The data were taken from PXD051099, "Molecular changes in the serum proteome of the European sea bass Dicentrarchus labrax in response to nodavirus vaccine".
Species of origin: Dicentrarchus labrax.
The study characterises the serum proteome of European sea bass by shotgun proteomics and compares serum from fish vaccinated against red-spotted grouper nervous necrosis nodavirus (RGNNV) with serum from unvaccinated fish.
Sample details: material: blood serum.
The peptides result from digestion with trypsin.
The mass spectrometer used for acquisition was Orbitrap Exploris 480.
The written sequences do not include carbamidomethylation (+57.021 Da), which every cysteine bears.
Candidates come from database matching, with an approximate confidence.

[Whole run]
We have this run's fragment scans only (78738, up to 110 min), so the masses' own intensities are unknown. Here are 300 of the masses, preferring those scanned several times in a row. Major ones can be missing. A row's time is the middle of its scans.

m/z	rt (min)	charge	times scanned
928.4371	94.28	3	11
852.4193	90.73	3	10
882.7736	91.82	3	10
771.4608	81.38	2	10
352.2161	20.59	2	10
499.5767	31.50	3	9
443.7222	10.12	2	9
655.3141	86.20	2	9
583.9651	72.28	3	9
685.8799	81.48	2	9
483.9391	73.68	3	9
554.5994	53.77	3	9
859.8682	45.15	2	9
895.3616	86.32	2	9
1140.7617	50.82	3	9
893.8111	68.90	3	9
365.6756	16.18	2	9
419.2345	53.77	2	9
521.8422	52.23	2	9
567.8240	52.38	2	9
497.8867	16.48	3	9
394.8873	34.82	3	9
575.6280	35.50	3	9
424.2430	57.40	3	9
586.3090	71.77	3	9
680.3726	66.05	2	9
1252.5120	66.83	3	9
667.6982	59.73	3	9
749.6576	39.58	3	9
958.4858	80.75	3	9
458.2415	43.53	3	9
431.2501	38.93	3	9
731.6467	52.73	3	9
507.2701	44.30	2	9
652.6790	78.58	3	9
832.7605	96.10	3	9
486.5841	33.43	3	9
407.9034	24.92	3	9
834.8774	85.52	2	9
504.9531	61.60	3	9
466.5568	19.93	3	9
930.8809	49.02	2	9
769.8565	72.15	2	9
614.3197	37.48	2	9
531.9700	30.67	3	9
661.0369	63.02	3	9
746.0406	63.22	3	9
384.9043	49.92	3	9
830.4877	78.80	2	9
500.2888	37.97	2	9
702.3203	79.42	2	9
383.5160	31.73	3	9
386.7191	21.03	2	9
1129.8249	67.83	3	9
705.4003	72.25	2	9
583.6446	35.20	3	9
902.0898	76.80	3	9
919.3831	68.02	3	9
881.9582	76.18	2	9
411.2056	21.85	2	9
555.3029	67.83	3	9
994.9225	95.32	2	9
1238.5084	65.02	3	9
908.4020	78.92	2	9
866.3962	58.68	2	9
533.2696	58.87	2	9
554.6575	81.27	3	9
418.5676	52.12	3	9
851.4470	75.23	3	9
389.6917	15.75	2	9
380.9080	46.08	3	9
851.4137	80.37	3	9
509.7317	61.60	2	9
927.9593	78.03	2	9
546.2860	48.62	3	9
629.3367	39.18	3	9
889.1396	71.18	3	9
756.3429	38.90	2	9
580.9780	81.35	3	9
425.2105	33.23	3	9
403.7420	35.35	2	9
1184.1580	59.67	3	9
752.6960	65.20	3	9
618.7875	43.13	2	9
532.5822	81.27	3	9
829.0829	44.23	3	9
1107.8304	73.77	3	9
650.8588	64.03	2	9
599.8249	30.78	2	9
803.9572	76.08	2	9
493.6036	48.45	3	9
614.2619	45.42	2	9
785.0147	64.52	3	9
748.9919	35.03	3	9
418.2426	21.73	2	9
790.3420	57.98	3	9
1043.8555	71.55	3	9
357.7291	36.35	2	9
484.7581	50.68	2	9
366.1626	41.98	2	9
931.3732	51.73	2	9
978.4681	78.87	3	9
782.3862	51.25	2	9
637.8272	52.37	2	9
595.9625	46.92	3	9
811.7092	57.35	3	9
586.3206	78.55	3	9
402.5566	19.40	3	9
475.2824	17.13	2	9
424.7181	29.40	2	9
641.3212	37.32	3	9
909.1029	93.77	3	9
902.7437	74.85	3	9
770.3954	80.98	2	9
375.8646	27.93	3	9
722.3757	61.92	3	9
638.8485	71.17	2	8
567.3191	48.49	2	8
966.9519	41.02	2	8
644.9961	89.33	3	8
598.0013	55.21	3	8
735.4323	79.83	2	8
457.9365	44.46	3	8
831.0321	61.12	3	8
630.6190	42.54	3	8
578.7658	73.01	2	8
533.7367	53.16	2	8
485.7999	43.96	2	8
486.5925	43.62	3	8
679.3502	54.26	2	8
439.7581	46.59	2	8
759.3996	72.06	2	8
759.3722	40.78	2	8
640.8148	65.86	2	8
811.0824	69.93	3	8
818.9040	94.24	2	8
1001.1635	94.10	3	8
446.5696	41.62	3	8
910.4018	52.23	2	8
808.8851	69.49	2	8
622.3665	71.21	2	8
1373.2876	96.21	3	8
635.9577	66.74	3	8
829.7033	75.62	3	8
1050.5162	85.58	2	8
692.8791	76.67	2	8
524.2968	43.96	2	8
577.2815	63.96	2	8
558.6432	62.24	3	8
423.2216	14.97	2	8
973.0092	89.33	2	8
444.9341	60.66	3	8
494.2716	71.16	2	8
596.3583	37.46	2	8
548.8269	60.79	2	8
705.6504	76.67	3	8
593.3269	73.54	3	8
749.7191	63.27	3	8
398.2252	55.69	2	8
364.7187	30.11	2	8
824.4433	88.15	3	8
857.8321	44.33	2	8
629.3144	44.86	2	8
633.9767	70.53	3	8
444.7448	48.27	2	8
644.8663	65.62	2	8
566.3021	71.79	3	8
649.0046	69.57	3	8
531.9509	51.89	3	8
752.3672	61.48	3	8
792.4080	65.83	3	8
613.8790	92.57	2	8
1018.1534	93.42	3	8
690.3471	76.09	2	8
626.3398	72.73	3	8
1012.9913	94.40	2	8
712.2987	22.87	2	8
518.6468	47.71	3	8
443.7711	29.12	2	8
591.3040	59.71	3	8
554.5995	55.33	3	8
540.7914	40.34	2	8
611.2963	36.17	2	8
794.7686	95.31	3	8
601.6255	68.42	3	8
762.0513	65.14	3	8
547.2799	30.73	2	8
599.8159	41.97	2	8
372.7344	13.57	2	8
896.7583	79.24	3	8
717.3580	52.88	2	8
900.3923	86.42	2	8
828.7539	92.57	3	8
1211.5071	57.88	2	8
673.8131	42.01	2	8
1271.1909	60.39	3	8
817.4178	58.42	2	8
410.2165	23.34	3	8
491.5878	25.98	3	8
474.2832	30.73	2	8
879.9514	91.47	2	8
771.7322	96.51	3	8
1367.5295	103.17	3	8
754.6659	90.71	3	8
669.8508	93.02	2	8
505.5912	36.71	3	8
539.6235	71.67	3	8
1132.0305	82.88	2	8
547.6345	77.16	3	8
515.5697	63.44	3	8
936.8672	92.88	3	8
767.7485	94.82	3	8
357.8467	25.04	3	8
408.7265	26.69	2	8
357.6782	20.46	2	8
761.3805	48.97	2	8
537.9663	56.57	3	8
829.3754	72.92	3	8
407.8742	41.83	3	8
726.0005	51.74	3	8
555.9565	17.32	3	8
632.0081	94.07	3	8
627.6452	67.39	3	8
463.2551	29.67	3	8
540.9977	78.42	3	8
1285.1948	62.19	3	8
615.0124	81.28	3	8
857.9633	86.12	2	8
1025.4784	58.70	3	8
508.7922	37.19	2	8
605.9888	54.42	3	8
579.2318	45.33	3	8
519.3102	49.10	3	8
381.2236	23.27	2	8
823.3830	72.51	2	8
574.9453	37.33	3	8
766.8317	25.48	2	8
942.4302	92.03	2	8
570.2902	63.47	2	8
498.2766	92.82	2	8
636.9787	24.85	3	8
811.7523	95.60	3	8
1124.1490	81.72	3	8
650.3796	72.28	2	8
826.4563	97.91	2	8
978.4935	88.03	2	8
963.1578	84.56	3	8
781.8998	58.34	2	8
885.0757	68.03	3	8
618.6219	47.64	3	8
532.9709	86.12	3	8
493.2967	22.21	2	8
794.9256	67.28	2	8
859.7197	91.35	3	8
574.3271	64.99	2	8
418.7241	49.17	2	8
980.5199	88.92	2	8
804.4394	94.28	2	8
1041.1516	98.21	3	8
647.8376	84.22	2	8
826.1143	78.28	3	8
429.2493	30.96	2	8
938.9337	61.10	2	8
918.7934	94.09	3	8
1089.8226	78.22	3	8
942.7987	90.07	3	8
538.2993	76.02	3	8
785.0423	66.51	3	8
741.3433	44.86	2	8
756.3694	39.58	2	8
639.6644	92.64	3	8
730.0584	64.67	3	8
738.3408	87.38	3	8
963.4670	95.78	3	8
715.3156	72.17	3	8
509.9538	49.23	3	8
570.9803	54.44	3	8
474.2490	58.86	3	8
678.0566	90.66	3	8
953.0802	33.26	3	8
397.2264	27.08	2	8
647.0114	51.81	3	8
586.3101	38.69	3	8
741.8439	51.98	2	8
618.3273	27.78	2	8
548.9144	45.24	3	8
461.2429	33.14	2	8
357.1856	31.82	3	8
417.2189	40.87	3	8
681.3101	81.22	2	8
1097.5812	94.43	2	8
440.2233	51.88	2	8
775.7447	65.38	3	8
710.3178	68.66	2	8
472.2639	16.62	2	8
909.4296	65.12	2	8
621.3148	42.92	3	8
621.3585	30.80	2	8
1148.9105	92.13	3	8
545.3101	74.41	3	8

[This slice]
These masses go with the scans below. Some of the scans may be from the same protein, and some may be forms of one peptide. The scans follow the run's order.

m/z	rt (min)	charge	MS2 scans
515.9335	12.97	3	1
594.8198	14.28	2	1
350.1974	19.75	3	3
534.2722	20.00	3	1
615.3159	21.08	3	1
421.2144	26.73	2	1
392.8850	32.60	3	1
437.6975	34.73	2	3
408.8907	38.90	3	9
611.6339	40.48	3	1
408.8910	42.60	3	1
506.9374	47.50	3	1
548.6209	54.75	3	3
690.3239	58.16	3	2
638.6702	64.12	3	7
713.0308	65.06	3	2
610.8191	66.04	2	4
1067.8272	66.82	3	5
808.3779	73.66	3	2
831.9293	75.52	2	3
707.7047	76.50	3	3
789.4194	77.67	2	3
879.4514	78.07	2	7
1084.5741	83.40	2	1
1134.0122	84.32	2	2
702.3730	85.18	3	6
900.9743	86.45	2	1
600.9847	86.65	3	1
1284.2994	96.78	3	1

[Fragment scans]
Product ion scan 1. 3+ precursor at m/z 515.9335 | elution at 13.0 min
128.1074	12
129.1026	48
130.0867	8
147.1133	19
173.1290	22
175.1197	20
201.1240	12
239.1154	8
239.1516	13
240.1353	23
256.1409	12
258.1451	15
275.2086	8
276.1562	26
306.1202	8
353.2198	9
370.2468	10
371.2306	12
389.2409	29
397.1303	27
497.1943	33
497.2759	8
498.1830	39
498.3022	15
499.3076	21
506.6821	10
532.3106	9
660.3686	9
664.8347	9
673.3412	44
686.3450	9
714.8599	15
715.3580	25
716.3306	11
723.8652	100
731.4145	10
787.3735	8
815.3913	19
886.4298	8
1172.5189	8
Matched peaks: 129.1026 -> y1-H2O, 130.0867 -> y1-NH3, 147.1133 -> y1, 173.1290 -> a2, 201.1240 -> b2, 258.1451 -> y4-NH3 2+, 275.2086 -> y2, 532.3106 -> y4, 660.3686 -> y5, 673.3412 -> y11 2+, 686.3450 -> b6, 714.8599 -> y12-H2O 2+, 715.3580 -> y12-NH3 2+, 723.8652 -> y12 2+, 815.3913 -> b7, 886.4298 -> b8
Rank 1: VTAREEEAQEQKK
Assignment confidence: 99%
From: C1q domain-containing protein (LOC127369262, A0A8C4H1B5)

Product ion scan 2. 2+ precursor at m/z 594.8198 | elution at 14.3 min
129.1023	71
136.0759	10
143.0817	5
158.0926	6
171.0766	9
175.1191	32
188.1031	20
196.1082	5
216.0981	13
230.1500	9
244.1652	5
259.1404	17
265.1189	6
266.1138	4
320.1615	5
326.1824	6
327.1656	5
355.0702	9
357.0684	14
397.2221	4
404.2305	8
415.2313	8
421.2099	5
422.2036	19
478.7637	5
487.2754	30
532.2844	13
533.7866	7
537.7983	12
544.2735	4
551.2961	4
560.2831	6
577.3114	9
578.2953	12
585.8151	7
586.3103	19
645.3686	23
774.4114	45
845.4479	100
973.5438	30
Matched peaks: 158.0926 -> y1-NH3, 175.1191 -> y1, 188.1031 -> a2, 216.0981 -> b2, 230.1500 -> internal TK, 326.1824 -> b3-H2O, 327.1656 -> b3-NH3, 397.2221 -> b4-H2O, 415.2313 -> b4, 478.7637 -> y8-NH3 2+, 487.2754 -> y8 2+, 532.2844 -> y4, 537.7983 -> y9 2+, 544.2735 -> b5, 585.8151 -> precursor-H2O 2+, 586.3103 -> precursor-NH3 2+, 645.3686 -> y5, 774.4114 -> y6, 845.4479 -> y7, 973.5438 -> y8
Rank 1: NTKAELQTQR
Assignment confidence: 99%
From: C1q domain-containing protein (LOC127369262, A0A8C4H1B5)

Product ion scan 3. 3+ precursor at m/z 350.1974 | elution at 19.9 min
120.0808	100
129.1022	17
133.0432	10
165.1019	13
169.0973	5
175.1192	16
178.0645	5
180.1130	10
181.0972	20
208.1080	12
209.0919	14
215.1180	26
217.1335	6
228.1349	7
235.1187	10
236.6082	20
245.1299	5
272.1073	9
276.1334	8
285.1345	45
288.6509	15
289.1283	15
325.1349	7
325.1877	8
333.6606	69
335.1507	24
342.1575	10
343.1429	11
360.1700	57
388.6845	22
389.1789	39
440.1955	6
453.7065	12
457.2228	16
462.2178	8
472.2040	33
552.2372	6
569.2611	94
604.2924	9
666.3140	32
Matched peaks: no assignments
Rank 1: unknown

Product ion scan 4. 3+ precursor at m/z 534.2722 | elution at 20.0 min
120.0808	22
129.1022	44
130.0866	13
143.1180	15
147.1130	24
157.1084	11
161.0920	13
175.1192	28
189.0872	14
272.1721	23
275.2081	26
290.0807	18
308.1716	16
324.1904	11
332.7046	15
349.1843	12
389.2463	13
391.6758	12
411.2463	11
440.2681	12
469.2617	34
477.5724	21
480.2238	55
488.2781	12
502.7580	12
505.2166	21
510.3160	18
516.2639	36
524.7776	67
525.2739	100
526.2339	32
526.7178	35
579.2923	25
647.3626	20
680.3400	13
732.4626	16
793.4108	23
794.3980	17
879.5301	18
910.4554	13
Matched peaks: 143.1180 -> a2, 157.1084 -> y1-H2O, 175.1192 -> y1, 308.1716 -> b3, 349.1843 -> y3, 477.5724 -> y12 3+, 480.2238 -> y4, 502.7580 -> b9-H2O 2+, 579.2923 -> y5, 680.3400 -> y6
Rank 1: VAHLEKENTVMSSR
Assignment confidence: 90%
From: C1q domain-containing protein (LOC127369262, A0A8C4H1B5)

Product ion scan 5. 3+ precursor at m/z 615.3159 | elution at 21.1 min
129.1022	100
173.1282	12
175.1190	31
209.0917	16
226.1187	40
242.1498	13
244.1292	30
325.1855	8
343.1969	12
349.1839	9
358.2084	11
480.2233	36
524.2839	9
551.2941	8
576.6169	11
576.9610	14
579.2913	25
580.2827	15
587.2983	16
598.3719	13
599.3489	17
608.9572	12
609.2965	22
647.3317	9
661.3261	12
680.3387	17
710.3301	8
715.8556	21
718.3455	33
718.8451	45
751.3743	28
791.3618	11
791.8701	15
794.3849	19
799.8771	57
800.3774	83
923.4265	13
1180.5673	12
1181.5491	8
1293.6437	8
Against scan 4, the neutral mass is about 243.13 Da heavier. The peaks in common include scan 4's y1, y3, y4, y5 and y6. Shifted by that mass: scan 4's b3 to 551.2941 (b5 here).
Matched peaks: 175.1190 -> y1, 226.1187 -> b2-H2O, 244.1292 -> b2, 325.1855 -> b3-H2O, 343.1969 -> b3, 349.1839 -> y3, 480.2233 -> y4, 551.2941 -> b5, 579.2913 -> y5, 647.3317 -> y11 2+, 680.3387 -> y6, 715.8556 -> y12 2+, 751.3743 -> y13 2+, 794.3849 -> y7, 923.4265 -> y8, 1180.5673 -> y10, 1293.6437 -> y11
Rank 1: DKVAHLEKENTVMSSR
Assignment confidence: 99%
From: C1q domain-containing protein (LOC127369262, A0A8C4H1B5)

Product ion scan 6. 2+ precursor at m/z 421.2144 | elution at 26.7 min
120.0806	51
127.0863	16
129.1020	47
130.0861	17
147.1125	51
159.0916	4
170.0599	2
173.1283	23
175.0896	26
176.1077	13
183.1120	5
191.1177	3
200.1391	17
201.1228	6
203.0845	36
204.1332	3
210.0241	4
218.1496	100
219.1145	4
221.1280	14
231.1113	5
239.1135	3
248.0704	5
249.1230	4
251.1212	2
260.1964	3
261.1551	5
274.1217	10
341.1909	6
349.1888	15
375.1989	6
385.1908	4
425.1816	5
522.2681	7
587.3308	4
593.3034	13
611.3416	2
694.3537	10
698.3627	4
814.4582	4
Matched peaks: 120.0806 -> immonium F, 129.1020 -> y1-H2O, 130.0861 -> y1-NH3, 147.1125 -> y1, 221.1280 -> a2, 231.1113 -> b2-H2O, 249.1230 -> b2, 261.1551 -> y2, 375.1989 -> y3, 522.2681 -> y4, 593.3034 -> y5, 694.3537 -> y6
Rank 1: FTAFNNK
Assignment confidence: 98%
From: C1q domain-containing protein (LOC127369262, A0A8C4H1B5)

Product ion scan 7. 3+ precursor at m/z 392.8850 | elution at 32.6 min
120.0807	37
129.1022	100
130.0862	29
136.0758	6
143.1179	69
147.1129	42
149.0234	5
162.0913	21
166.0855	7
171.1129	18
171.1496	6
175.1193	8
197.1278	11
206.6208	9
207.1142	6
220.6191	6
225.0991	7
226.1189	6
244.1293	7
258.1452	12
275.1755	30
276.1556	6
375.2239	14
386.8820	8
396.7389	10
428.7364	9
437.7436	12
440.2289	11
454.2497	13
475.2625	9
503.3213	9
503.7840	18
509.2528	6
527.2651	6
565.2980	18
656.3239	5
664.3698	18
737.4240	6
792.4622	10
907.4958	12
Matched peaks: no assignments
Rank 1: no peptide assigned

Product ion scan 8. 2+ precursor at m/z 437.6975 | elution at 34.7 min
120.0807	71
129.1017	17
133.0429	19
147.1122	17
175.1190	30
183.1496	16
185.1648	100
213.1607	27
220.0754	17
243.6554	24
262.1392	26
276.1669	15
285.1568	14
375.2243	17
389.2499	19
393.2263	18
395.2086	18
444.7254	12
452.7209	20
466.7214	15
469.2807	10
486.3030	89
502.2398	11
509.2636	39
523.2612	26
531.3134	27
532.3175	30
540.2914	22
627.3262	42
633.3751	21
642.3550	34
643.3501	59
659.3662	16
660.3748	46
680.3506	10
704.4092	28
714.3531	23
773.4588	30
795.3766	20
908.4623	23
Matched peaks: 120.0807 -> immonium F, 133.0429 -> a1, 175.1190 -> y1, 220.0754 -> a2, 262.1392 -> y4-NH3 2+, 393.2263 -> y3, 523.2612 -> y4-NH3, 540.2914 -> y4, 627.3262 -> y5, 714.3531 -> y6
Rank 1: CSSFFAR
Assignment confidence: 99%
From: Vitellogenin domain-containing protein (pum2, A0A8C4GTF6)

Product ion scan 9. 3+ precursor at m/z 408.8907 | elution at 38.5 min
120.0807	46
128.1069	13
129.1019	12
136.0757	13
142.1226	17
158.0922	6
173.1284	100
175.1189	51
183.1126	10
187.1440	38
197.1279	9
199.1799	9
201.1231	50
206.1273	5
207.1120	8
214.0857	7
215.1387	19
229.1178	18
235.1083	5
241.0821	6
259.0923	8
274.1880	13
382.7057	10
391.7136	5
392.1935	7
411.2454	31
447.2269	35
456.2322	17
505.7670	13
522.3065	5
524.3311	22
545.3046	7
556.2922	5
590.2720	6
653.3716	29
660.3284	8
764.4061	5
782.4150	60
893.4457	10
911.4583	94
Matched peaks: 158.0922 -> y1-NH3, 173.1284 -> internal TV-CO, 175.1189 -> y1, 183.1126 -> internal TV-H2O, 187.1440 -> a2, 197.1279 -> b2-H2O, 201.1231 -> internal TV, 206.1273 -> y3 2+, 215.1387 -> b2, 229.1178 -> internal VE, 241.0821 -> internal EE-H2O, 259.0923 -> internal EE, 274.1880 -> y2, 382.7057 -> y6-H2O 2+, 391.7136 -> y6 2+, 411.2454 -> y3, 447.2269 -> y7-H2O 2+, 456.2322 -> y7 2+, 505.7670 -> y8 2+, 524.3311 -> y4, 556.2922 -> y9 2+, 653.3716 -> y5, 764.4061 -> y6-H2O, 782.4150 -> y6, 893.4457 -> y7-H2O, 911.4583 -> y7
Rank 1: ITVEEEIHVR
Assignment confidence: 99%
From: Vitellogenin domain-containing protein (pum2, A0A8C4GTF6)

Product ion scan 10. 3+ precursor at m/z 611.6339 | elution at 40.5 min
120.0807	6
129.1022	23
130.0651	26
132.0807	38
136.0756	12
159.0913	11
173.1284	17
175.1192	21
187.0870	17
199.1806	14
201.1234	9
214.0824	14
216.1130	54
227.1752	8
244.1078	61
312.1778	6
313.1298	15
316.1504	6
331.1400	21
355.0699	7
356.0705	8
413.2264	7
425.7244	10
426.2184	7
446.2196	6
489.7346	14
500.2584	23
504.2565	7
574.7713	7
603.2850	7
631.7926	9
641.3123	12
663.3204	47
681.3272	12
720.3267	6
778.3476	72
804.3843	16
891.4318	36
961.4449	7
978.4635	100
Matched peaks: 136.0756 -> immonium Y, 159.0913 -> immonium W, 175.1192 -> y1, 504.2565 -> y4, 641.3123 -> y5, 804.3843 -> y6
Rank 1: KGEWMAVNLYHNSQR
Assignment confidence: 90%
From: C1q domain-containing protein (LOC127369262, A0A8C4H1B5)

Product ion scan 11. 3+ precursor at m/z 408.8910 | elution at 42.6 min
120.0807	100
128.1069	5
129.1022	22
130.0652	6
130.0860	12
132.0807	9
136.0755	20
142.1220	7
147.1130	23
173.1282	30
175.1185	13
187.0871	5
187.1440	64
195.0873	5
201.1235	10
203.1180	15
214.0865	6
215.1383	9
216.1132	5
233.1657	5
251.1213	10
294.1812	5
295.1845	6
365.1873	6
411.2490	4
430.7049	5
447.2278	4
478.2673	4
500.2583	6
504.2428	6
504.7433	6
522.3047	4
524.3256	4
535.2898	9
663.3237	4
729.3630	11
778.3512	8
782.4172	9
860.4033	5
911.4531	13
Same precursor as scan 9, but 4 min later. Shared peaks include scan 9's b2, y1, y3, y4, y6 and y7.
Matched peaks: 175.1185 -> y1, 187.1440 -> a2, 215.1383 -> b2, 411.2490 -> y3, 447.2278 -> y7-H2O 2+, 524.3256 -> y4, 782.4172 -> y6, 911.4531 -> y7
Rank 1: ITVEEEIHVR
Assignment confidence: 99%
From: Vitellogenin domain-containing protein (pum2, A0A8C4GTF6)
Probably co-isolated: TIFMGHGPSFK, 3+, precursor 407.87. Ions: 147.1130 -> y1, 294.1812 -> y2, 478.2673 -> y4, 535.2898 -> y5, 729.3630 -> y7, 860.4033 -> y8

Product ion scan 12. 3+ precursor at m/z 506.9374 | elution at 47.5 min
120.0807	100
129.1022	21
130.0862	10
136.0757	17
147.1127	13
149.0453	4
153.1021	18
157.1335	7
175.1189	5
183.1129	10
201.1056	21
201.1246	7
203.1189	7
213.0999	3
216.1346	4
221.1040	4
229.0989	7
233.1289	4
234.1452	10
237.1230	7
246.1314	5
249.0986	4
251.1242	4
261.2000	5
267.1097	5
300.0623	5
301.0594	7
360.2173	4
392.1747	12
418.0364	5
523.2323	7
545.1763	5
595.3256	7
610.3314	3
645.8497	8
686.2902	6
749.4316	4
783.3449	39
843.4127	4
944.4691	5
Matched peaks: 129.1022 -> y1-H2O, 130.0862 -> y1-NH3, 147.1127 -> y1, 201.1246 -> a2, 216.1346 -> y2-H2O, 234.1452 -> y2, 595.3256 -> y10 2+, 645.8497 -> y11 2+, 944.4691 -> b8
Rank 1: EVTSLREELDISK
Assignment confidence: 90%
From: C1q domain-containing protein (LOC127369262, A0A8C4H1B5)

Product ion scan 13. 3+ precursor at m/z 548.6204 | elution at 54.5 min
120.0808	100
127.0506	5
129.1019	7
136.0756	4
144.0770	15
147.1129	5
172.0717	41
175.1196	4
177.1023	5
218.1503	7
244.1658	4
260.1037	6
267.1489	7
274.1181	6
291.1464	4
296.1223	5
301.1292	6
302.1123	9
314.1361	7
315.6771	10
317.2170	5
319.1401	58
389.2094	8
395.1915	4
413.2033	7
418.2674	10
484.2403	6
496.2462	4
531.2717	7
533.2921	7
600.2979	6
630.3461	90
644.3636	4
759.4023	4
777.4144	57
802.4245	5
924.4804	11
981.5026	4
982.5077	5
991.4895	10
Matched peaks: 129.1019 -> y1-H2O, 147.1129 -> y1, 244.1658 -> y2, 413.2033 -> b7-NH3 2+, 531.2717 -> y5, 600.2979 -> b5, 644.3636 -> y6, 802.4245 -> y8
Rank 1: NKLDELEGTIADTPK
Assignment confidence: 90%
From: C1q domain-containing protein (LOC127369262, A0A8C4H1B5)
Probably co-isolated: NGFFPDTVAK, 2+, precursor 548.28. Ions: 172.0717 -> b2, 218.1503 -> y2, 317.2170 -> y3, 319.1401 -> b3, 418.2674 -> y4, 533.2921 -> y5, 630.3461 -> y6, 777.4144 -> y7, 924.4804 -> y8, 981.5026 -> y9

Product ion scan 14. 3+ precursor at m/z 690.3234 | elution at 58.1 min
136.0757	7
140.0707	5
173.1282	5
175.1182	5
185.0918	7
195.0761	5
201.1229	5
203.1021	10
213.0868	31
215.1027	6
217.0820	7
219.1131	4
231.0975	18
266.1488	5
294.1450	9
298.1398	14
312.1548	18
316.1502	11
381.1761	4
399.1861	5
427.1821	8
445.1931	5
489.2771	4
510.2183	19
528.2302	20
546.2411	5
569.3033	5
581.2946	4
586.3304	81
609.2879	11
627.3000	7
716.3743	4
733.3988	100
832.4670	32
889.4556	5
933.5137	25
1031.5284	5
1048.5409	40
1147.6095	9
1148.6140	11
Matched peaks: 136.0757 -> immonium Y, 175.1182 -> y1
Rank 1: YMSTVHGICPTDFTVNAR
Assignment confidence: 30%
Next best: another sequence or form (prob. 70%)
From: Vitellogenin domain-containing protein (pum2, A0A8C4GTF6), if the peptide is right
Probably co-isolated: ETVDTVFPSNIR, 2+, precursor 689.35. Ions: 231.0975 -> b2, 445.1931 -> b4, 489.2771 -> y4, 546.2411 -> b5, 586.3304 -> y5, 733.3988 -> y6, 832.4670 -> y7, 933.5137 -> y8, 1048.5409 -> y9, 1147.6095 -> y10

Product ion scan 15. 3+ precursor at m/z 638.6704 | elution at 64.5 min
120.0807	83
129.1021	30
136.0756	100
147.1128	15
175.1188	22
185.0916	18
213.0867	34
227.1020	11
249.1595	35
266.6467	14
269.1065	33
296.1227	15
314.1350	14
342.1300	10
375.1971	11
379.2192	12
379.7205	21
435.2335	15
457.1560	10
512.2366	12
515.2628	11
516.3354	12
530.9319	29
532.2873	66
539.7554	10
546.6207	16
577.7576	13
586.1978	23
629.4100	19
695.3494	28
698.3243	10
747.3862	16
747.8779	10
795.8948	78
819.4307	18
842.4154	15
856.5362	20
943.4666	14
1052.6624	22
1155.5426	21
Matched peaks: 136.0756 -> immonium Y, 175.1188 -> y1, 249.1595 -> a2, 342.1300 -> internal PED, 457.1560 -> internal PEDD, 546.6207 -> y14 3+, 586.1978 -> internal PEDDE, 629.4100 -> y5, 819.4307 -> y14 2+, 856.5362 -> y7, 1052.6624 -> y9
Rank 1: LYPEDDEPVNILNVKR
Assignment confidence: 90%
From: Vitellogenin domain-containing protein (pum2, A0A8C4GTF6)

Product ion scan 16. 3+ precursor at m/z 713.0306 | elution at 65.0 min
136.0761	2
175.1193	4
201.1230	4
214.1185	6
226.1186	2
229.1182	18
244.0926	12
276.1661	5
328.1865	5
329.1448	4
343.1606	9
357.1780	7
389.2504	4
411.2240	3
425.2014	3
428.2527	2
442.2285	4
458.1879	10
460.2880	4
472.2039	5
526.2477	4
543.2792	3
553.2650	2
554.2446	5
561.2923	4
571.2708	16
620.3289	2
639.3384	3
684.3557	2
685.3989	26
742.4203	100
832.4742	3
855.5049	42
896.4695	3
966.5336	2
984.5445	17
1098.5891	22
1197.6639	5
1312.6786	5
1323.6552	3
Matched peaks: 175.1193 -> y1, 229.1182 -> b4-H2O 2+, 561.2923 -> y9 2+, 896.4695 -> y7
Rank 1: VSCKVEVDVPQTCSFILR
Assignment confidence: 55%
Next best: another sequence or form (prob. 45%)
From: Vitellogenin domain-containing protein (pum2, A0A8C4GTF6), if the peptide is right
Probably co-isolated: IDVNEIGPQALTR, 2+, precursor 713.39. Ions: 276.1661 -> y2, 328.1865 -> b3, 389.2504 -> y3, 442.2285 -> b4, 460.2880 -> y4, 571.2708 -> b5, 684.3557 -> b6, 685.3989 -> y6, 742.4203 -> y7, 855.5049 -> y8, 984.5445 -> y9, 1098.5891 -> y10, 1197.6639 -> y11, 1312.6786 -> y12

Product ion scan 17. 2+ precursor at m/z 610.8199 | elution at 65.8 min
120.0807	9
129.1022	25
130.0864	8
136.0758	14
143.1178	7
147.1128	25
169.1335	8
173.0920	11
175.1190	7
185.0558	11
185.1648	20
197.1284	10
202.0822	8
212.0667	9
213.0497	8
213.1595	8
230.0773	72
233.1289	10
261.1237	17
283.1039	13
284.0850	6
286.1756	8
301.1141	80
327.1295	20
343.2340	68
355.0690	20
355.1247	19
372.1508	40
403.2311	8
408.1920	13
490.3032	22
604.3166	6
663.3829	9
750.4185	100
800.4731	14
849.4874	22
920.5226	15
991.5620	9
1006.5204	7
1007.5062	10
Matched peaks: 120.0807 -> immonium F, 129.1022 -> y1-H2O, 130.0864 -> y1-NH3, 136.0758 -> immonium Y, 147.1128 -> y1, 169.1335 -> internal VP-CO, 197.1284 -> internal VP, 202.0822 -> a2, 212.0667 -> b2-H2O, 213.0497 -> b2-NH3, 230.0773 -> b2, 233.1289 -> internal PY-CO, 261.1237 -> internal PY, 283.1039 -> b3-H2O, 284.0850 -> b3-NH3, 301.1141 -> b3, 343.2340 -> y3, 355.1247 -> b4-NH3, 372.1508 -> b4, 408.1920 -> internal PYF, 490.3032 -> y4, 604.3166 -> internal PYFPV, 750.4185 -> y6, 849.4874 -> y7, 920.5226 -> y8, 991.5620 -> y9
Rank 1: DNAAVPYFPVK
Assignment confidence: 99%
From: a variant or close relative of Vitellogenin domain-containing protein (pum2, A0A8C4GTF6)

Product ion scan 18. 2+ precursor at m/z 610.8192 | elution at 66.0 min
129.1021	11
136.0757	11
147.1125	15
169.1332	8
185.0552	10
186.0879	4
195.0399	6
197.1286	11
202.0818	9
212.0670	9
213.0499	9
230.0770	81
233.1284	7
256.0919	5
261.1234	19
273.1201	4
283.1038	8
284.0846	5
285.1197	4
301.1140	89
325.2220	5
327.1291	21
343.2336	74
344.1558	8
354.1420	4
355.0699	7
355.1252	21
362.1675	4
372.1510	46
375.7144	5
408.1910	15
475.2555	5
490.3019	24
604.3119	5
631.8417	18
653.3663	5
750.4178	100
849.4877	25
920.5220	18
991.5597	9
Same precursor as scan 17 and at about the same time. The peaks in common include scan 17's b4, y1, y3, y4, y6, y7, y8 and y9.
Matched peaks: 129.1021 -> y1-H2O, 136.0757 -> immonium Y, 147.1125 -> y1, 169.1332 -> internal VP-CO, 186.0879 -> internal NA, 197.1286 -> internal VP, 202.0818 -> a2, 212.0670 -> b2-H2O, 213.0499 -> b2-NH3, 230.0770 -> b2, 233.1284 -> internal PY-CO, 261.1234 -> internal PY, 273.1201 -> a3, 283.1038 -> b3-H2O, 284.0846 -> b3-NH3, 301.1140 -> b3, 325.2220 -> y3-H2O, 343.2336 -> y3, 344.1558 -> a4, 354.1420 -> b4-H2O, 355.1252 -> b4-NH3, 372.1510 -> b4, 375.7144 -> y6 2+, 408.1910 -> internal PYF, 490.3019 -> y4, 604.3119 -> internal PYFPV, 653.3663 -> y5, 750.4178 -> y6, 849.4877 -> y7, 920.5220 -> y8, 991.5597 -> y9
Rank 1: DNAAVPYFPVK
Assignment confidence: 99%
From: a variant or close relative of Vitellogenin domain-containing protein (pum2, A0A8C4GTF6)

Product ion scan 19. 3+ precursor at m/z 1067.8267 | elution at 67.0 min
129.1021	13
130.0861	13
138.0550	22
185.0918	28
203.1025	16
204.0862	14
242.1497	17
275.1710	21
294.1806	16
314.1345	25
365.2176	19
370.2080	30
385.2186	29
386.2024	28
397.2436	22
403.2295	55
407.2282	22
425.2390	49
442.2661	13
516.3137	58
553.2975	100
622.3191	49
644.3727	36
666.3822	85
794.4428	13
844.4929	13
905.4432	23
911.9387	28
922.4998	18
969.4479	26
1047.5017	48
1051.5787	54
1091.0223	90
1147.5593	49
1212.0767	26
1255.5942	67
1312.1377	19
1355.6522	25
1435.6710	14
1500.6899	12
Matched peaks: 129.1021 -> y1-H2O, 130.0861 -> y1-NH3, 185.0918 -> b2-H2O, 203.1025 -> b2, 294.1806 -> y2, 314.1345 -> b3-H2O, 365.2176 -> y3, 622.3191 -> y6, 905.4432 -> y9, 911.9387 -> y17 2+, 969.4479 -> y18 2+, 1047.5017 -> y20 2+, 1091.0223 -> y21 2+, 1147.5593 -> y22 2+, 1212.0767 -> y23 2+, 1255.5942 -> y24 2+, 1312.1377 -> y25 2+, 1355.6522 -> y26 2+, 1435.6710 -> y27 2+
Rank 1: TTECSLSEISGVDAEGNQVYRPADGAEAFK
Assignment confidence: 99%
From: Vitellogenin domain-containing protein (pum2, A0A8C4GTF6)

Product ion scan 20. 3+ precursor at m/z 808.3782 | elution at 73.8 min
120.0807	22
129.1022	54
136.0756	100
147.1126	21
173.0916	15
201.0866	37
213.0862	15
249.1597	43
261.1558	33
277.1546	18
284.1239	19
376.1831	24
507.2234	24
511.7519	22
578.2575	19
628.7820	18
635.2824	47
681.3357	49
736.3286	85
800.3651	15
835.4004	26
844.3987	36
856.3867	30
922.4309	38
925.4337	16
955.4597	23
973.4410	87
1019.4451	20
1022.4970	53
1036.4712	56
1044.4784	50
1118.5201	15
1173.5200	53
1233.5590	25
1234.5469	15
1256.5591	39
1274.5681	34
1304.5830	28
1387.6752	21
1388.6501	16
Matched peaks: 120.0807 -> immonium F, 129.1022 -> y1-H2O, 136.0756 -> immonium Y, 147.1126 -> y1, 173.0916 -> internal EA-CO, 201.0866 -> internal EA, 261.1558 -> y2, 376.1831 -> y3, 507.2234 -> y4, 578.2575 -> y5, 628.7820 -> b10-H2O 2+, 635.2824 -> y6, 681.3357 -> b5, 736.3286 -> y7, 835.4004 -> y8, 844.3987 -> b6, 922.4309 -> y9, 973.4410 -> b7, 1019.4451 -> y10-NH3, 1036.4712 -> y10, 1044.4784 -> b8, 1173.5200 -> b9, 1256.5591 -> b10-H2O, 1274.5681 -> b10
Rank 1: RFVYDYEAETLNSVTGAMDNK
Assignment confidence: 99%
From: Vitellogenin domain-containing protein (pum2, A0A8C4GTF6)

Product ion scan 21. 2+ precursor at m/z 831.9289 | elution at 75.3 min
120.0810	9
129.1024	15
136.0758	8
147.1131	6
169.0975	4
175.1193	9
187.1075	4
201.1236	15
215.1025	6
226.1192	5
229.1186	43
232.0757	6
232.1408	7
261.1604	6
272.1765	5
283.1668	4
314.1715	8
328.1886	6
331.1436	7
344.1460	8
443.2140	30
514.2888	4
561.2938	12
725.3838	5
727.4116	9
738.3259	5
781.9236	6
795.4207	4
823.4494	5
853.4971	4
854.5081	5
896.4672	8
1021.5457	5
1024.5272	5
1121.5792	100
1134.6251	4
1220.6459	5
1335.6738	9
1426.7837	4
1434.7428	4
Matched peaks: 120.0810 -> immonium F, 175.1193 -> y1, 187.1075 -> internal VD-CO, 201.1236 -> a2, 215.1025 -> internal VD, 226.1192 -> internal PQ, 229.1186 -> b2, 261.1604 -> internal FI, 314.1715 -> internal VDV, 328.1886 -> b3, 344.1460 -> internal EVD, 443.2140 -> b4, 561.2938 -> y9 2+, 795.4207 -> y6, 896.4672 -> y7, 1024.5272 -> y8, 1121.5792 -> y9, 1220.6459 -> y10, 1335.6738 -> y11, 1434.7428 -> y12
Rank 1: VEVDVPQTCSFILR
Assignment confidence: 99%
From: Vitellogenin domain-containing protein (pum2, A0A8C4GTF6)

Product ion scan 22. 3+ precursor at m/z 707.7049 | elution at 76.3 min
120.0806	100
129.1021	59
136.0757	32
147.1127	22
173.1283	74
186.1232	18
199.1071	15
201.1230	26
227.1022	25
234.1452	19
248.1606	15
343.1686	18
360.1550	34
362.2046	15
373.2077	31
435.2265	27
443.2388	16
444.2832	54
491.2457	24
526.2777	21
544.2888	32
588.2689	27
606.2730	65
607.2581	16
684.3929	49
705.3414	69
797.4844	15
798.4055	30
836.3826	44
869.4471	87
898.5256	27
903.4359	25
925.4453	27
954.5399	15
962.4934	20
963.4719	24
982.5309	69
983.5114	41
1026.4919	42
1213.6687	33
Matched peaks: 129.1021 -> y1-H2O, 136.0757 -> immonium Y, 147.1127 -> y1, 234.1452 -> y2, 343.1686 -> b6 2+, 435.2265 -> b8 2+, 444.2832 -> y4, 588.2689 -> b5, 798.4055 -> b7, 869.4471 -> b8, 925.4453 -> y8, 954.5399 -> a9, 962.4934 -> y9-CH4SO, 982.5309 -> b9, 1026.4919 -> y9
Rank 1: RQDTSPLALITGM(ox)NYPLSK
Assignment confidence: 99%
From: Vitellogenin domain-containing protein (pum2, A0A8C4GTF6)
Probably co-isolated: SISDLTLPTLPEK, 2+, precursor 707.40. Ions: 201.1230 -> b2, 373.2077 -> y3, 684.3929 -> y6, 898.5256 -> y8, 1213.6687 -> y11

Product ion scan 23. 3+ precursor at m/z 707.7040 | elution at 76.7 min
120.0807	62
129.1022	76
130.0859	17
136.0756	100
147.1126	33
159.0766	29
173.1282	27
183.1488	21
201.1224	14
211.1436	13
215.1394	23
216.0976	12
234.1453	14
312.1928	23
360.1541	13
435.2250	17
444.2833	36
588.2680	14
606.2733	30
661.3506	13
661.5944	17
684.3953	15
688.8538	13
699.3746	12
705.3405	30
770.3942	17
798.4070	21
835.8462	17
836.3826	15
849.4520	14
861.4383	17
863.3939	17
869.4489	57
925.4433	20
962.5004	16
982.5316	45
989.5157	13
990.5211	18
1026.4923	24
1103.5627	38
The same precursor as scan 22 and at about the same time. The peaks in common include that scan's b8, b8 2+, b9, y1, y2, y4, y8 and y9.
Matched peaks: 129.1022 -> y1-H2O, 130.0859 -> y1-NH3, 136.0756 -> immonium Y, 147.1126 -> y1, 234.1453 -> y2, 435.2250 -> b8 2+, 444.2833 -> y4, 588.2680 -> b5, 798.4070 -> b7, 869.4489 -> b8, 925.4433 -> y8, 982.5316 -> b9, 1026.4923 -> y9
Rank 1: RQDTSPLALITGM(ox)NYPLSK
Assignment confidence: 99%
From: Vitellogenin domain-containing protein (pum2, A0A8C4GTF6)

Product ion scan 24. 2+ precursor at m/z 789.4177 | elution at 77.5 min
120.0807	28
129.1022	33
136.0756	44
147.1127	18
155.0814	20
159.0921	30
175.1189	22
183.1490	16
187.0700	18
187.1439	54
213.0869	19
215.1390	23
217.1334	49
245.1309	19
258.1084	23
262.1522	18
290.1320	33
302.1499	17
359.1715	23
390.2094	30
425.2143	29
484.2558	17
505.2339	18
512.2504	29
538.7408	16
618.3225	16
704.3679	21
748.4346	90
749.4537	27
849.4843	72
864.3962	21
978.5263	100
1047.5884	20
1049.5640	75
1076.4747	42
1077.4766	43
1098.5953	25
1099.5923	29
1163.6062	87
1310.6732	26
Matched peaks: 120.0807 -> immonium F, 136.0756 -> immonium Y, 155.0814 -> internal GP, 175.1189 -> y1, 217.1334 -> internal PF-CO, 245.1309 -> internal PF, 262.1522 -> y2, 302.1499 -> internal GPF, 359.1715 -> internal PFN, 425.2143 -> y3, 512.2504 -> b5-NH3, 704.3679 -> y12 2+, 748.4346 -> y6, 849.4843 -> y7, 978.5263 -> y8, 1049.5640 -> y9, 1163.6062 -> y10, 1310.6732 -> y11
Rank 1: IGPFNAETPLIYSR
Assignment confidence: 99%
From: C1q domain-containing protein (LOC127369262, A0A8C4H1B5)

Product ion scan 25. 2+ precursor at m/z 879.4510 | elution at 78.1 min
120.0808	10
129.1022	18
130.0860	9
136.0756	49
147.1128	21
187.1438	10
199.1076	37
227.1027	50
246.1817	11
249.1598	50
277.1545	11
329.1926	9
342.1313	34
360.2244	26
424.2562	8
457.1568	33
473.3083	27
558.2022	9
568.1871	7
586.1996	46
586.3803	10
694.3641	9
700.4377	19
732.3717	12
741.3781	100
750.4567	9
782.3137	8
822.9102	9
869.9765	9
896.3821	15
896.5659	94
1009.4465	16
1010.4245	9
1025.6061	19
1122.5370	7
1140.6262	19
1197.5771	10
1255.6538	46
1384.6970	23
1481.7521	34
Compared with scan 15, the neutral mass is about 156.10 Da lighter. Shifted by that mass, divided by the ion's charge: scan 15's y5 to 473.3083 (y4 here), y7 to 700.4377 (y6 here), y14 2+ to 741.3781 (y13 2+ here).
Matched peaks: 129.1022 -> y1-H2O, 130.0860 -> y1-NH3, 136.0756 -> immonium Y, 147.1128 -> y1, 199.1076 -> internal PE-CO, 227.1027 -> internal PE, 246.1817 -> y2, 249.1598 -> a2, 277.1545 -> b2, 342.1313 -> internal PED, 360.2244 -> y3, 424.2562 -> internal PVNI, 457.1568 -> internal PEDD, 473.3083 -> y4, 586.1996 -> internal PEDDE, 700.4377 -> y6, 732.3717 -> y13-H2O 2+, 741.3781 -> y13 2+, 822.9102 -> y14 2+, 1025.6061 -> y9, 1140.6262 -> y10, 1255.6538 -> y11, 1384.6970 -> y12, 1481.7521 -> y13
Rank 1: LYPEDDEPVNILNVK
Assignment confidence: 99%
From: Vitellogenin domain-containing protein (pum2, A0A8C4GTF6)

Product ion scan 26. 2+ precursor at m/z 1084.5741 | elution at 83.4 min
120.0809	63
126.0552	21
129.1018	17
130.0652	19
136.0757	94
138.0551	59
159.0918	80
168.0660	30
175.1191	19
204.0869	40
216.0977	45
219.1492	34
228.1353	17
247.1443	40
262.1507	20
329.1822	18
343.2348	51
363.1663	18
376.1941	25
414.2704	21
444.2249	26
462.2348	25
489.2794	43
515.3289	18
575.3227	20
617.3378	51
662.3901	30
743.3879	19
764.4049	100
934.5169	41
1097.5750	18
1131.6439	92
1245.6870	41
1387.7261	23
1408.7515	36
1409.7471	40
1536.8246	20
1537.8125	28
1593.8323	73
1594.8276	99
Matched peaks: 120.0809 -> immonium F, 129.1018 -> y1-H2O, 136.0757 -> immonium Y, 216.0977 -> internal TN, 219.1492 -> a2, 228.1353 -> internal NI, 247.1443 -> b2, 329.1822 -> internal TNI, 343.2348 -> y3, 363.1663 -> internal FTN, 414.2704 -> y4, 444.2249 -> b4-H2O, 462.2348 -> b4, 575.3227 -> b5, 662.3901 -> y6, 1131.6439 -> y11, 1245.6870 -> y12, 1408.7515 -> y13, 1409.7471 -> y13 M+1, 1536.8246 -> y15, 1593.8323 -> y16, 1594.8276 -> y16 M+1
Rank 1: VFTNIGGAYNPTTGIFTAPVK
Assignment confidence: 99%
From: C1q domain-containing protein (LOC127369262, A0A8C4H1B5)

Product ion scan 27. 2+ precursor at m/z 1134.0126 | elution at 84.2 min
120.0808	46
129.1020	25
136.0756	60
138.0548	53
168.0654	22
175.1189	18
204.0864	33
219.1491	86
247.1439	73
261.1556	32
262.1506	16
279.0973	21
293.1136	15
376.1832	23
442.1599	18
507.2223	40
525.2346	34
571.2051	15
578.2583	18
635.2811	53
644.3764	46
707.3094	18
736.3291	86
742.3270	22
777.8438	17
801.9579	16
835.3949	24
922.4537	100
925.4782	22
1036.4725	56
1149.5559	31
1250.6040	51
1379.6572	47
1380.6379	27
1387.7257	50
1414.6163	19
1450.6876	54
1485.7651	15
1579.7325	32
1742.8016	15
Compared with scan 20, the neutral mass is about 156.10 Da lighter. Shared peaks include scan 20's y2, y3, y4, y5, y6, y7, y8 and y10. Shifted by that mass: scan 20's b5 to 525.2346 (b4 here).
Matched peaks: 120.0808 -> immonium F, 129.1020 -> y1-H2O, 136.0756 -> immonium Y, 219.1491 -> a2, 247.1439 -> b2, 261.1556 -> y2, 279.0973 -> internal YD, 293.1136 -> internal YE, 376.1832 -> y3, 442.1599 -> internal YDY, 507.2223 -> y4, 525.2346 -> b4, 571.2051 -> internal YDYE, 578.2583 -> y5, 635.2811 -> y6, 736.3291 -> y7, 835.3949 -> y8, 1036.4725 -> y10, 1149.5559 -> y11, 1250.6040 -> y12, 1379.6572 -> y13, 1414.6163 -> b12-H2O, 1450.6876 -> y14, 1579.7325 -> y15, 1742.8016 -> y16
Rank 1: FVYDYEAETLNSVTGAMDNK
Assignment confidence: 99%
From: Vitellogenin domain-containing protein (pum2, A0A8C4GTF6)

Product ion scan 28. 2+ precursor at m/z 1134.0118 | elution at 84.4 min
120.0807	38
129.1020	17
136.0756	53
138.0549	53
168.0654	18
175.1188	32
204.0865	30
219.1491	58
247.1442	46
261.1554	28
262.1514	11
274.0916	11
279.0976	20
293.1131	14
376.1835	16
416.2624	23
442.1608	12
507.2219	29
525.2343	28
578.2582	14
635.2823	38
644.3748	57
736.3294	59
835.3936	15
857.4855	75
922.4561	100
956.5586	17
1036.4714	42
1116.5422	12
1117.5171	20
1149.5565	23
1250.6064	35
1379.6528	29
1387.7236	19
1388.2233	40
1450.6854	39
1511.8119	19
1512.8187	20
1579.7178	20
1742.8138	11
Same precursor as scan 27 and at about the same time. Recurring here: scan 27's y7, y8, y10, y11, y12, y13, y14 and y15.
Matched peaks: 120.0807 -> immonium F, 129.1020 -> y1-H2O, 136.0756 -> immonium Y, 219.1491 -> a2, 247.1442 -> b2, 261.1554 -> y2, 279.0976 -> internal YD, 293.1131 -> internal YE, 376.1835 -> y3, 442.1608 -> internal YDY, 507.2219 -> y4, 525.2343 -> b4, 578.2582 -> y5, 635.2823 -> y6, 736.3294 -> y7, 835.3936 -> y8, 1036.4714 -> y10, 1149.5565 -> y11, 1250.6064 -> y12, 1379.6528 -> y13, 1450.6854 -> y14, 1579.7178 -> y15
Rank 1: FVYDYEAETLNSVTGAMDNK
Assignment confidence: 99%
From: Vitellogenin domain-containing protein (pum2, A0A8C4GTF6)

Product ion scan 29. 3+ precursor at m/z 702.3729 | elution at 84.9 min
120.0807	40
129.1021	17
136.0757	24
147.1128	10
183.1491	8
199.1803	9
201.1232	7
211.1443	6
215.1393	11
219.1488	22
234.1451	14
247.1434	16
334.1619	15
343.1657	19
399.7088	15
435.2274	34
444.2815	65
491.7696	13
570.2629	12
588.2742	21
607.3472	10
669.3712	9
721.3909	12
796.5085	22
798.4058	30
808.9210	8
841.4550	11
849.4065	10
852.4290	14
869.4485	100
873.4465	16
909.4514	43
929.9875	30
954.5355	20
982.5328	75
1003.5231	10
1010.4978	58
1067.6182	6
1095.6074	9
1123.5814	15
Against scan 23, this peptide measures about 15.99 Da lighter. Recurring here: that scan's b5, b7, b8, b8 2+, b9, y1, y2 and y4. Moved by the same mass: that scan's y8 to 909.4514, y9 to 1010.4978.
Matched peaks: 129.1021 -> y1-H2O, 136.0757 -> immonium Y, 147.1128 -> y1, 183.1491 -> internal PL-CO, 201.1232 -> internal LS, 211.1443 -> internal PL, 215.1393 -> internal IT, 234.1451 -> y2, 334.1619 -> b6-H2O 2+, 343.1657 -> b6 2+, 399.7088 -> b7 2+, 435.2274 -> b8 2+, 444.2815 -> y4, 491.7696 -> b9 2+, 570.2629 -> b5-H2O, 588.2742 -> b5, 607.3472 -> y5, 721.3909 -> y6, 798.4058 -> b7, 841.4550 -> a8, 852.4290 -> y7, 869.4485 -> b8, 909.4514 -> y8, 954.5355 -> a9, 982.5328 -> b9, 1010.4978 -> y9, 1067.6182 -> a10, 1095.6074 -> b10, 1123.5814 -> y10
Rank 1: RQDTSPLALITGMNYPLSK
Assignment confidence: 99%
From: Vitellogenin domain-containing protein (pum2, A0A8C4GTF6)

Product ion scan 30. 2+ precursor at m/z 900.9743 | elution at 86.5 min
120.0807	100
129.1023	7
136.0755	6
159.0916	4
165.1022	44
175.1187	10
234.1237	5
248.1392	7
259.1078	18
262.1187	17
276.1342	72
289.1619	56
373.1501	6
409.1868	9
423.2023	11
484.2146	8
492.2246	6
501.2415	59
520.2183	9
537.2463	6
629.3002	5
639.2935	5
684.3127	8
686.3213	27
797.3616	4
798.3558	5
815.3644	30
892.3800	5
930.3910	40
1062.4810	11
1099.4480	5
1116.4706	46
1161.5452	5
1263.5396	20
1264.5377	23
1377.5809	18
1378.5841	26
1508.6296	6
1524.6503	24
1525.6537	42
Matched peaks: 129.1023 -> y1-H2O, 1062.4810 -> y9, 1161.5452 -> y10
Rank 1: GIVSALVVPVMEEESNK
Assignment confidence: 55%
Next best: another sequence or form (prob. 45%)
From: Vitellogenin domain-containing protein (pum2, A0A8C4GTF6), if the peptide is right
Probably co-isolated: FQFNFWDEGQPDNR, 2+, precursor 900.39. Ions: 175.1187 -> y1, 276.1342 -> b2, 289.1619 -> y2, 423.2023 -> b3, 501.2415 -> y4, 537.2463 -> b4, 629.3002 -> y5, 684.3127 -> b5, 686.3213 -> y6, 815.3644 -> y7, 930.3910 -> y8, 1116.4706 -> y9, 1263.5396 -> y10, 1377.5809 -> y11, 1524.6503 -> y12

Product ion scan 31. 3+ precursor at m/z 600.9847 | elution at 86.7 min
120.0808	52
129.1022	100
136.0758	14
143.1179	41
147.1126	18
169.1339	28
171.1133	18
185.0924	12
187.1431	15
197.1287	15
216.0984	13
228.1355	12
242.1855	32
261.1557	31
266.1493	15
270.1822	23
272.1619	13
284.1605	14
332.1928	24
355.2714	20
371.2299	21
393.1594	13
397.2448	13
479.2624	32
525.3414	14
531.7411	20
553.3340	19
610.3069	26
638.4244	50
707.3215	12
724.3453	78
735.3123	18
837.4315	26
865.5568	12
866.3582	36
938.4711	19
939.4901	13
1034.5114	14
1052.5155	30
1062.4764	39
Matched peaks: 129.1022 -> y1-H2O, 143.1179 -> a2, 147.1126 -> y1, 171.1133 -> b2, 242.1855 -> a3, 261.1557 -> y2, 270.1822 -> b3, 272.1619 -> internal SAL, 371.2299 -> internal IVSA, 531.7411 -> y9 2+, 735.3123 -> y6, 866.3582 -> y7, 1062.4764 -> y9
Rank 1: GIVSALVVPVMEEESNK
Assignment confidence: 90%
From: Vitellogenin domain-containing protein (pum2, A0A8C4GTF6)
Probably co-isolated: LKLPSVINTLNMFANK, 3+, precursor 601.68. Ions: 332.1928 -> y3, 355.2714 -> b3, 479.2624 -> y4, 638.4244 -> b6, 724.3453 -> y6, 837.4315 -> y7, 938.4711 -> y8, 1052.5155 -> y9

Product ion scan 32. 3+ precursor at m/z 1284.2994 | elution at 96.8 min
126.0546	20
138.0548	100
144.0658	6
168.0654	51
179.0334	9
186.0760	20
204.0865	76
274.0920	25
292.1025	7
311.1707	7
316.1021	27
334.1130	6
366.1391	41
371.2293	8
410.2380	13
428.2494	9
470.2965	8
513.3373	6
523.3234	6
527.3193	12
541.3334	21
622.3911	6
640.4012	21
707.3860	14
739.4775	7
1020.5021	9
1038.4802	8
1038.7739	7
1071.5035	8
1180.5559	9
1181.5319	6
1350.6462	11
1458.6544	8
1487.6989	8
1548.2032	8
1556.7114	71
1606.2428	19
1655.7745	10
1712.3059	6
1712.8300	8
Matched peaks: 371.2293 -> internal IVSA, 410.2380 -> b5-H2O, 428.2494 -> b5, 513.3373 -> a6, 523.3234 -> b6-H2O, 541.3334 -> b6, 622.3911 -> b7-H2O, 640.4012 -> b7, 707.3860 -> y6, 739.4775 -> b8, 1020.5021 -> y9, 1350.6462 -> y12, 1458.6544 -> y25 2+, 1487.6989 -> y13, 1548.2032 -> y27-NH3 2+, 1556.7114 -> y27 2+, 1606.2428 -> y28 2+, 1655.7745 -> y29 2+, 1712.3059 -> y30 2+
Rank 1: GIVSALVVPVMEEESNKYMSTVHGICPTDFTVNAR
Assignment confidence: 90%
From: Vitellogenin domain-containing protein (pum2, A0A8C4GTF6)

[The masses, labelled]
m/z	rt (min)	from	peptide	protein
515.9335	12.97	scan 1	VTAREEEAQEQKK	C1q domain-containing protein (A0A8C4H1B5)
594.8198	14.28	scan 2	NTKAELQTQR	C1q domain-containing protein (A0A8C4H1B5)
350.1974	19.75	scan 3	unassigned	-
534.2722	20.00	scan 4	VAHLEKENTVMSSR	C1q domain-containing protein (A0A8C4H1B5)
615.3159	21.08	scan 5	DKVAHLEKENTVMSSR	C1q domain-containing protein (A0A8C4H1B5)
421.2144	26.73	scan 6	FTAFNNK	C1q domain-containing protein (A0A8C4H1B5)
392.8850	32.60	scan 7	unassigned	-
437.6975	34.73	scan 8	CSSFFAR	pum2
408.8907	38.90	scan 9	ITVEEEIHVR	pum2
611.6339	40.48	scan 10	KGEWMAVNLYHNSQR	C1q domain-containing protein (A0A8C4H1B5)
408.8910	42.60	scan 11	ITVEEEIHVR	pum2
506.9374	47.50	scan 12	EVTSLREELDISK	C1q domain-containing protein (A0A8C4H1B5)
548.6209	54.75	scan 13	NKLDELEGTIADTPK	C1q domain-containing protein (A0A8C4H1B5)
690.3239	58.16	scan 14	YMSTVHGICPTDFTVNAR (only a guess)	pum2, if the peptide is right
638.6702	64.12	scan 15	LYPEDDEPVNILNVKR	pum2
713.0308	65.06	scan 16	VSCKVEVDVPQTCSFILR (uncertain)	pum2, if the peptide is right
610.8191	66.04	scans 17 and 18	DNAAVPYFPVK	a variant or close relative of pum2
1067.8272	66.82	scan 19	TTECSLSEISGVDAEGNQVYRPADGAEAFK	pum2
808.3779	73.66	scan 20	RFVYDYEAETLNSVTGAMDNK	pum2
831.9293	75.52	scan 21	VEVDVPQTCSFILR	pum2
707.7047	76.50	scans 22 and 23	RQDTSPLALITGM(ox)NYPLSK	pum2
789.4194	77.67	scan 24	IGPFNAETPLIYSR	C1q domain-containing protein (A0A8C4H1B5)
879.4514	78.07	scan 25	LYPEDDEPVNILNVK	pum2
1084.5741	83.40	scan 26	VFTNIGGAYNPTTGIFTAPVK	C1q domain-containing protein (A0A8C4H1B5)
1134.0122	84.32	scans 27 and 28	FVYDYEAETLNSVTGAMDNK	pum2
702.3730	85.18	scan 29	RQDTSPLALITGMNYPLSK	pum2
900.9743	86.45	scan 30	GIVSALVVPVMEEESNK (uncertain)	pum2, if the peptide is right
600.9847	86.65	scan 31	GIVSALVVPVMEEESNK	pum2
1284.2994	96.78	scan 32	GIVSALVVPVMEEESNKYMSTVHGICPTDFTVNAR	pum2

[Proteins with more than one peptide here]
- Scans 1, 2, 4, 5, 6, 10, 12, 13, 24 and 26: 10 peptides of C1q domain-containing protein (LOC127369262, A0A8C4H1B5). These scans cover residues 54-79, 129-154, 162-176, 189-223 and 230-251 of its 312 residues.
- Scans 8, 9, 11, 15, 17, 18, 19, 20, 21, 22, 23, 25, 27, 28, 29, 31 and 32: 12 peptides of Vitellogenin domain-containing protein (pum2, A0A8C4GTF6) or of its close relatives. Scans 14, 16 and 30 may belong here too.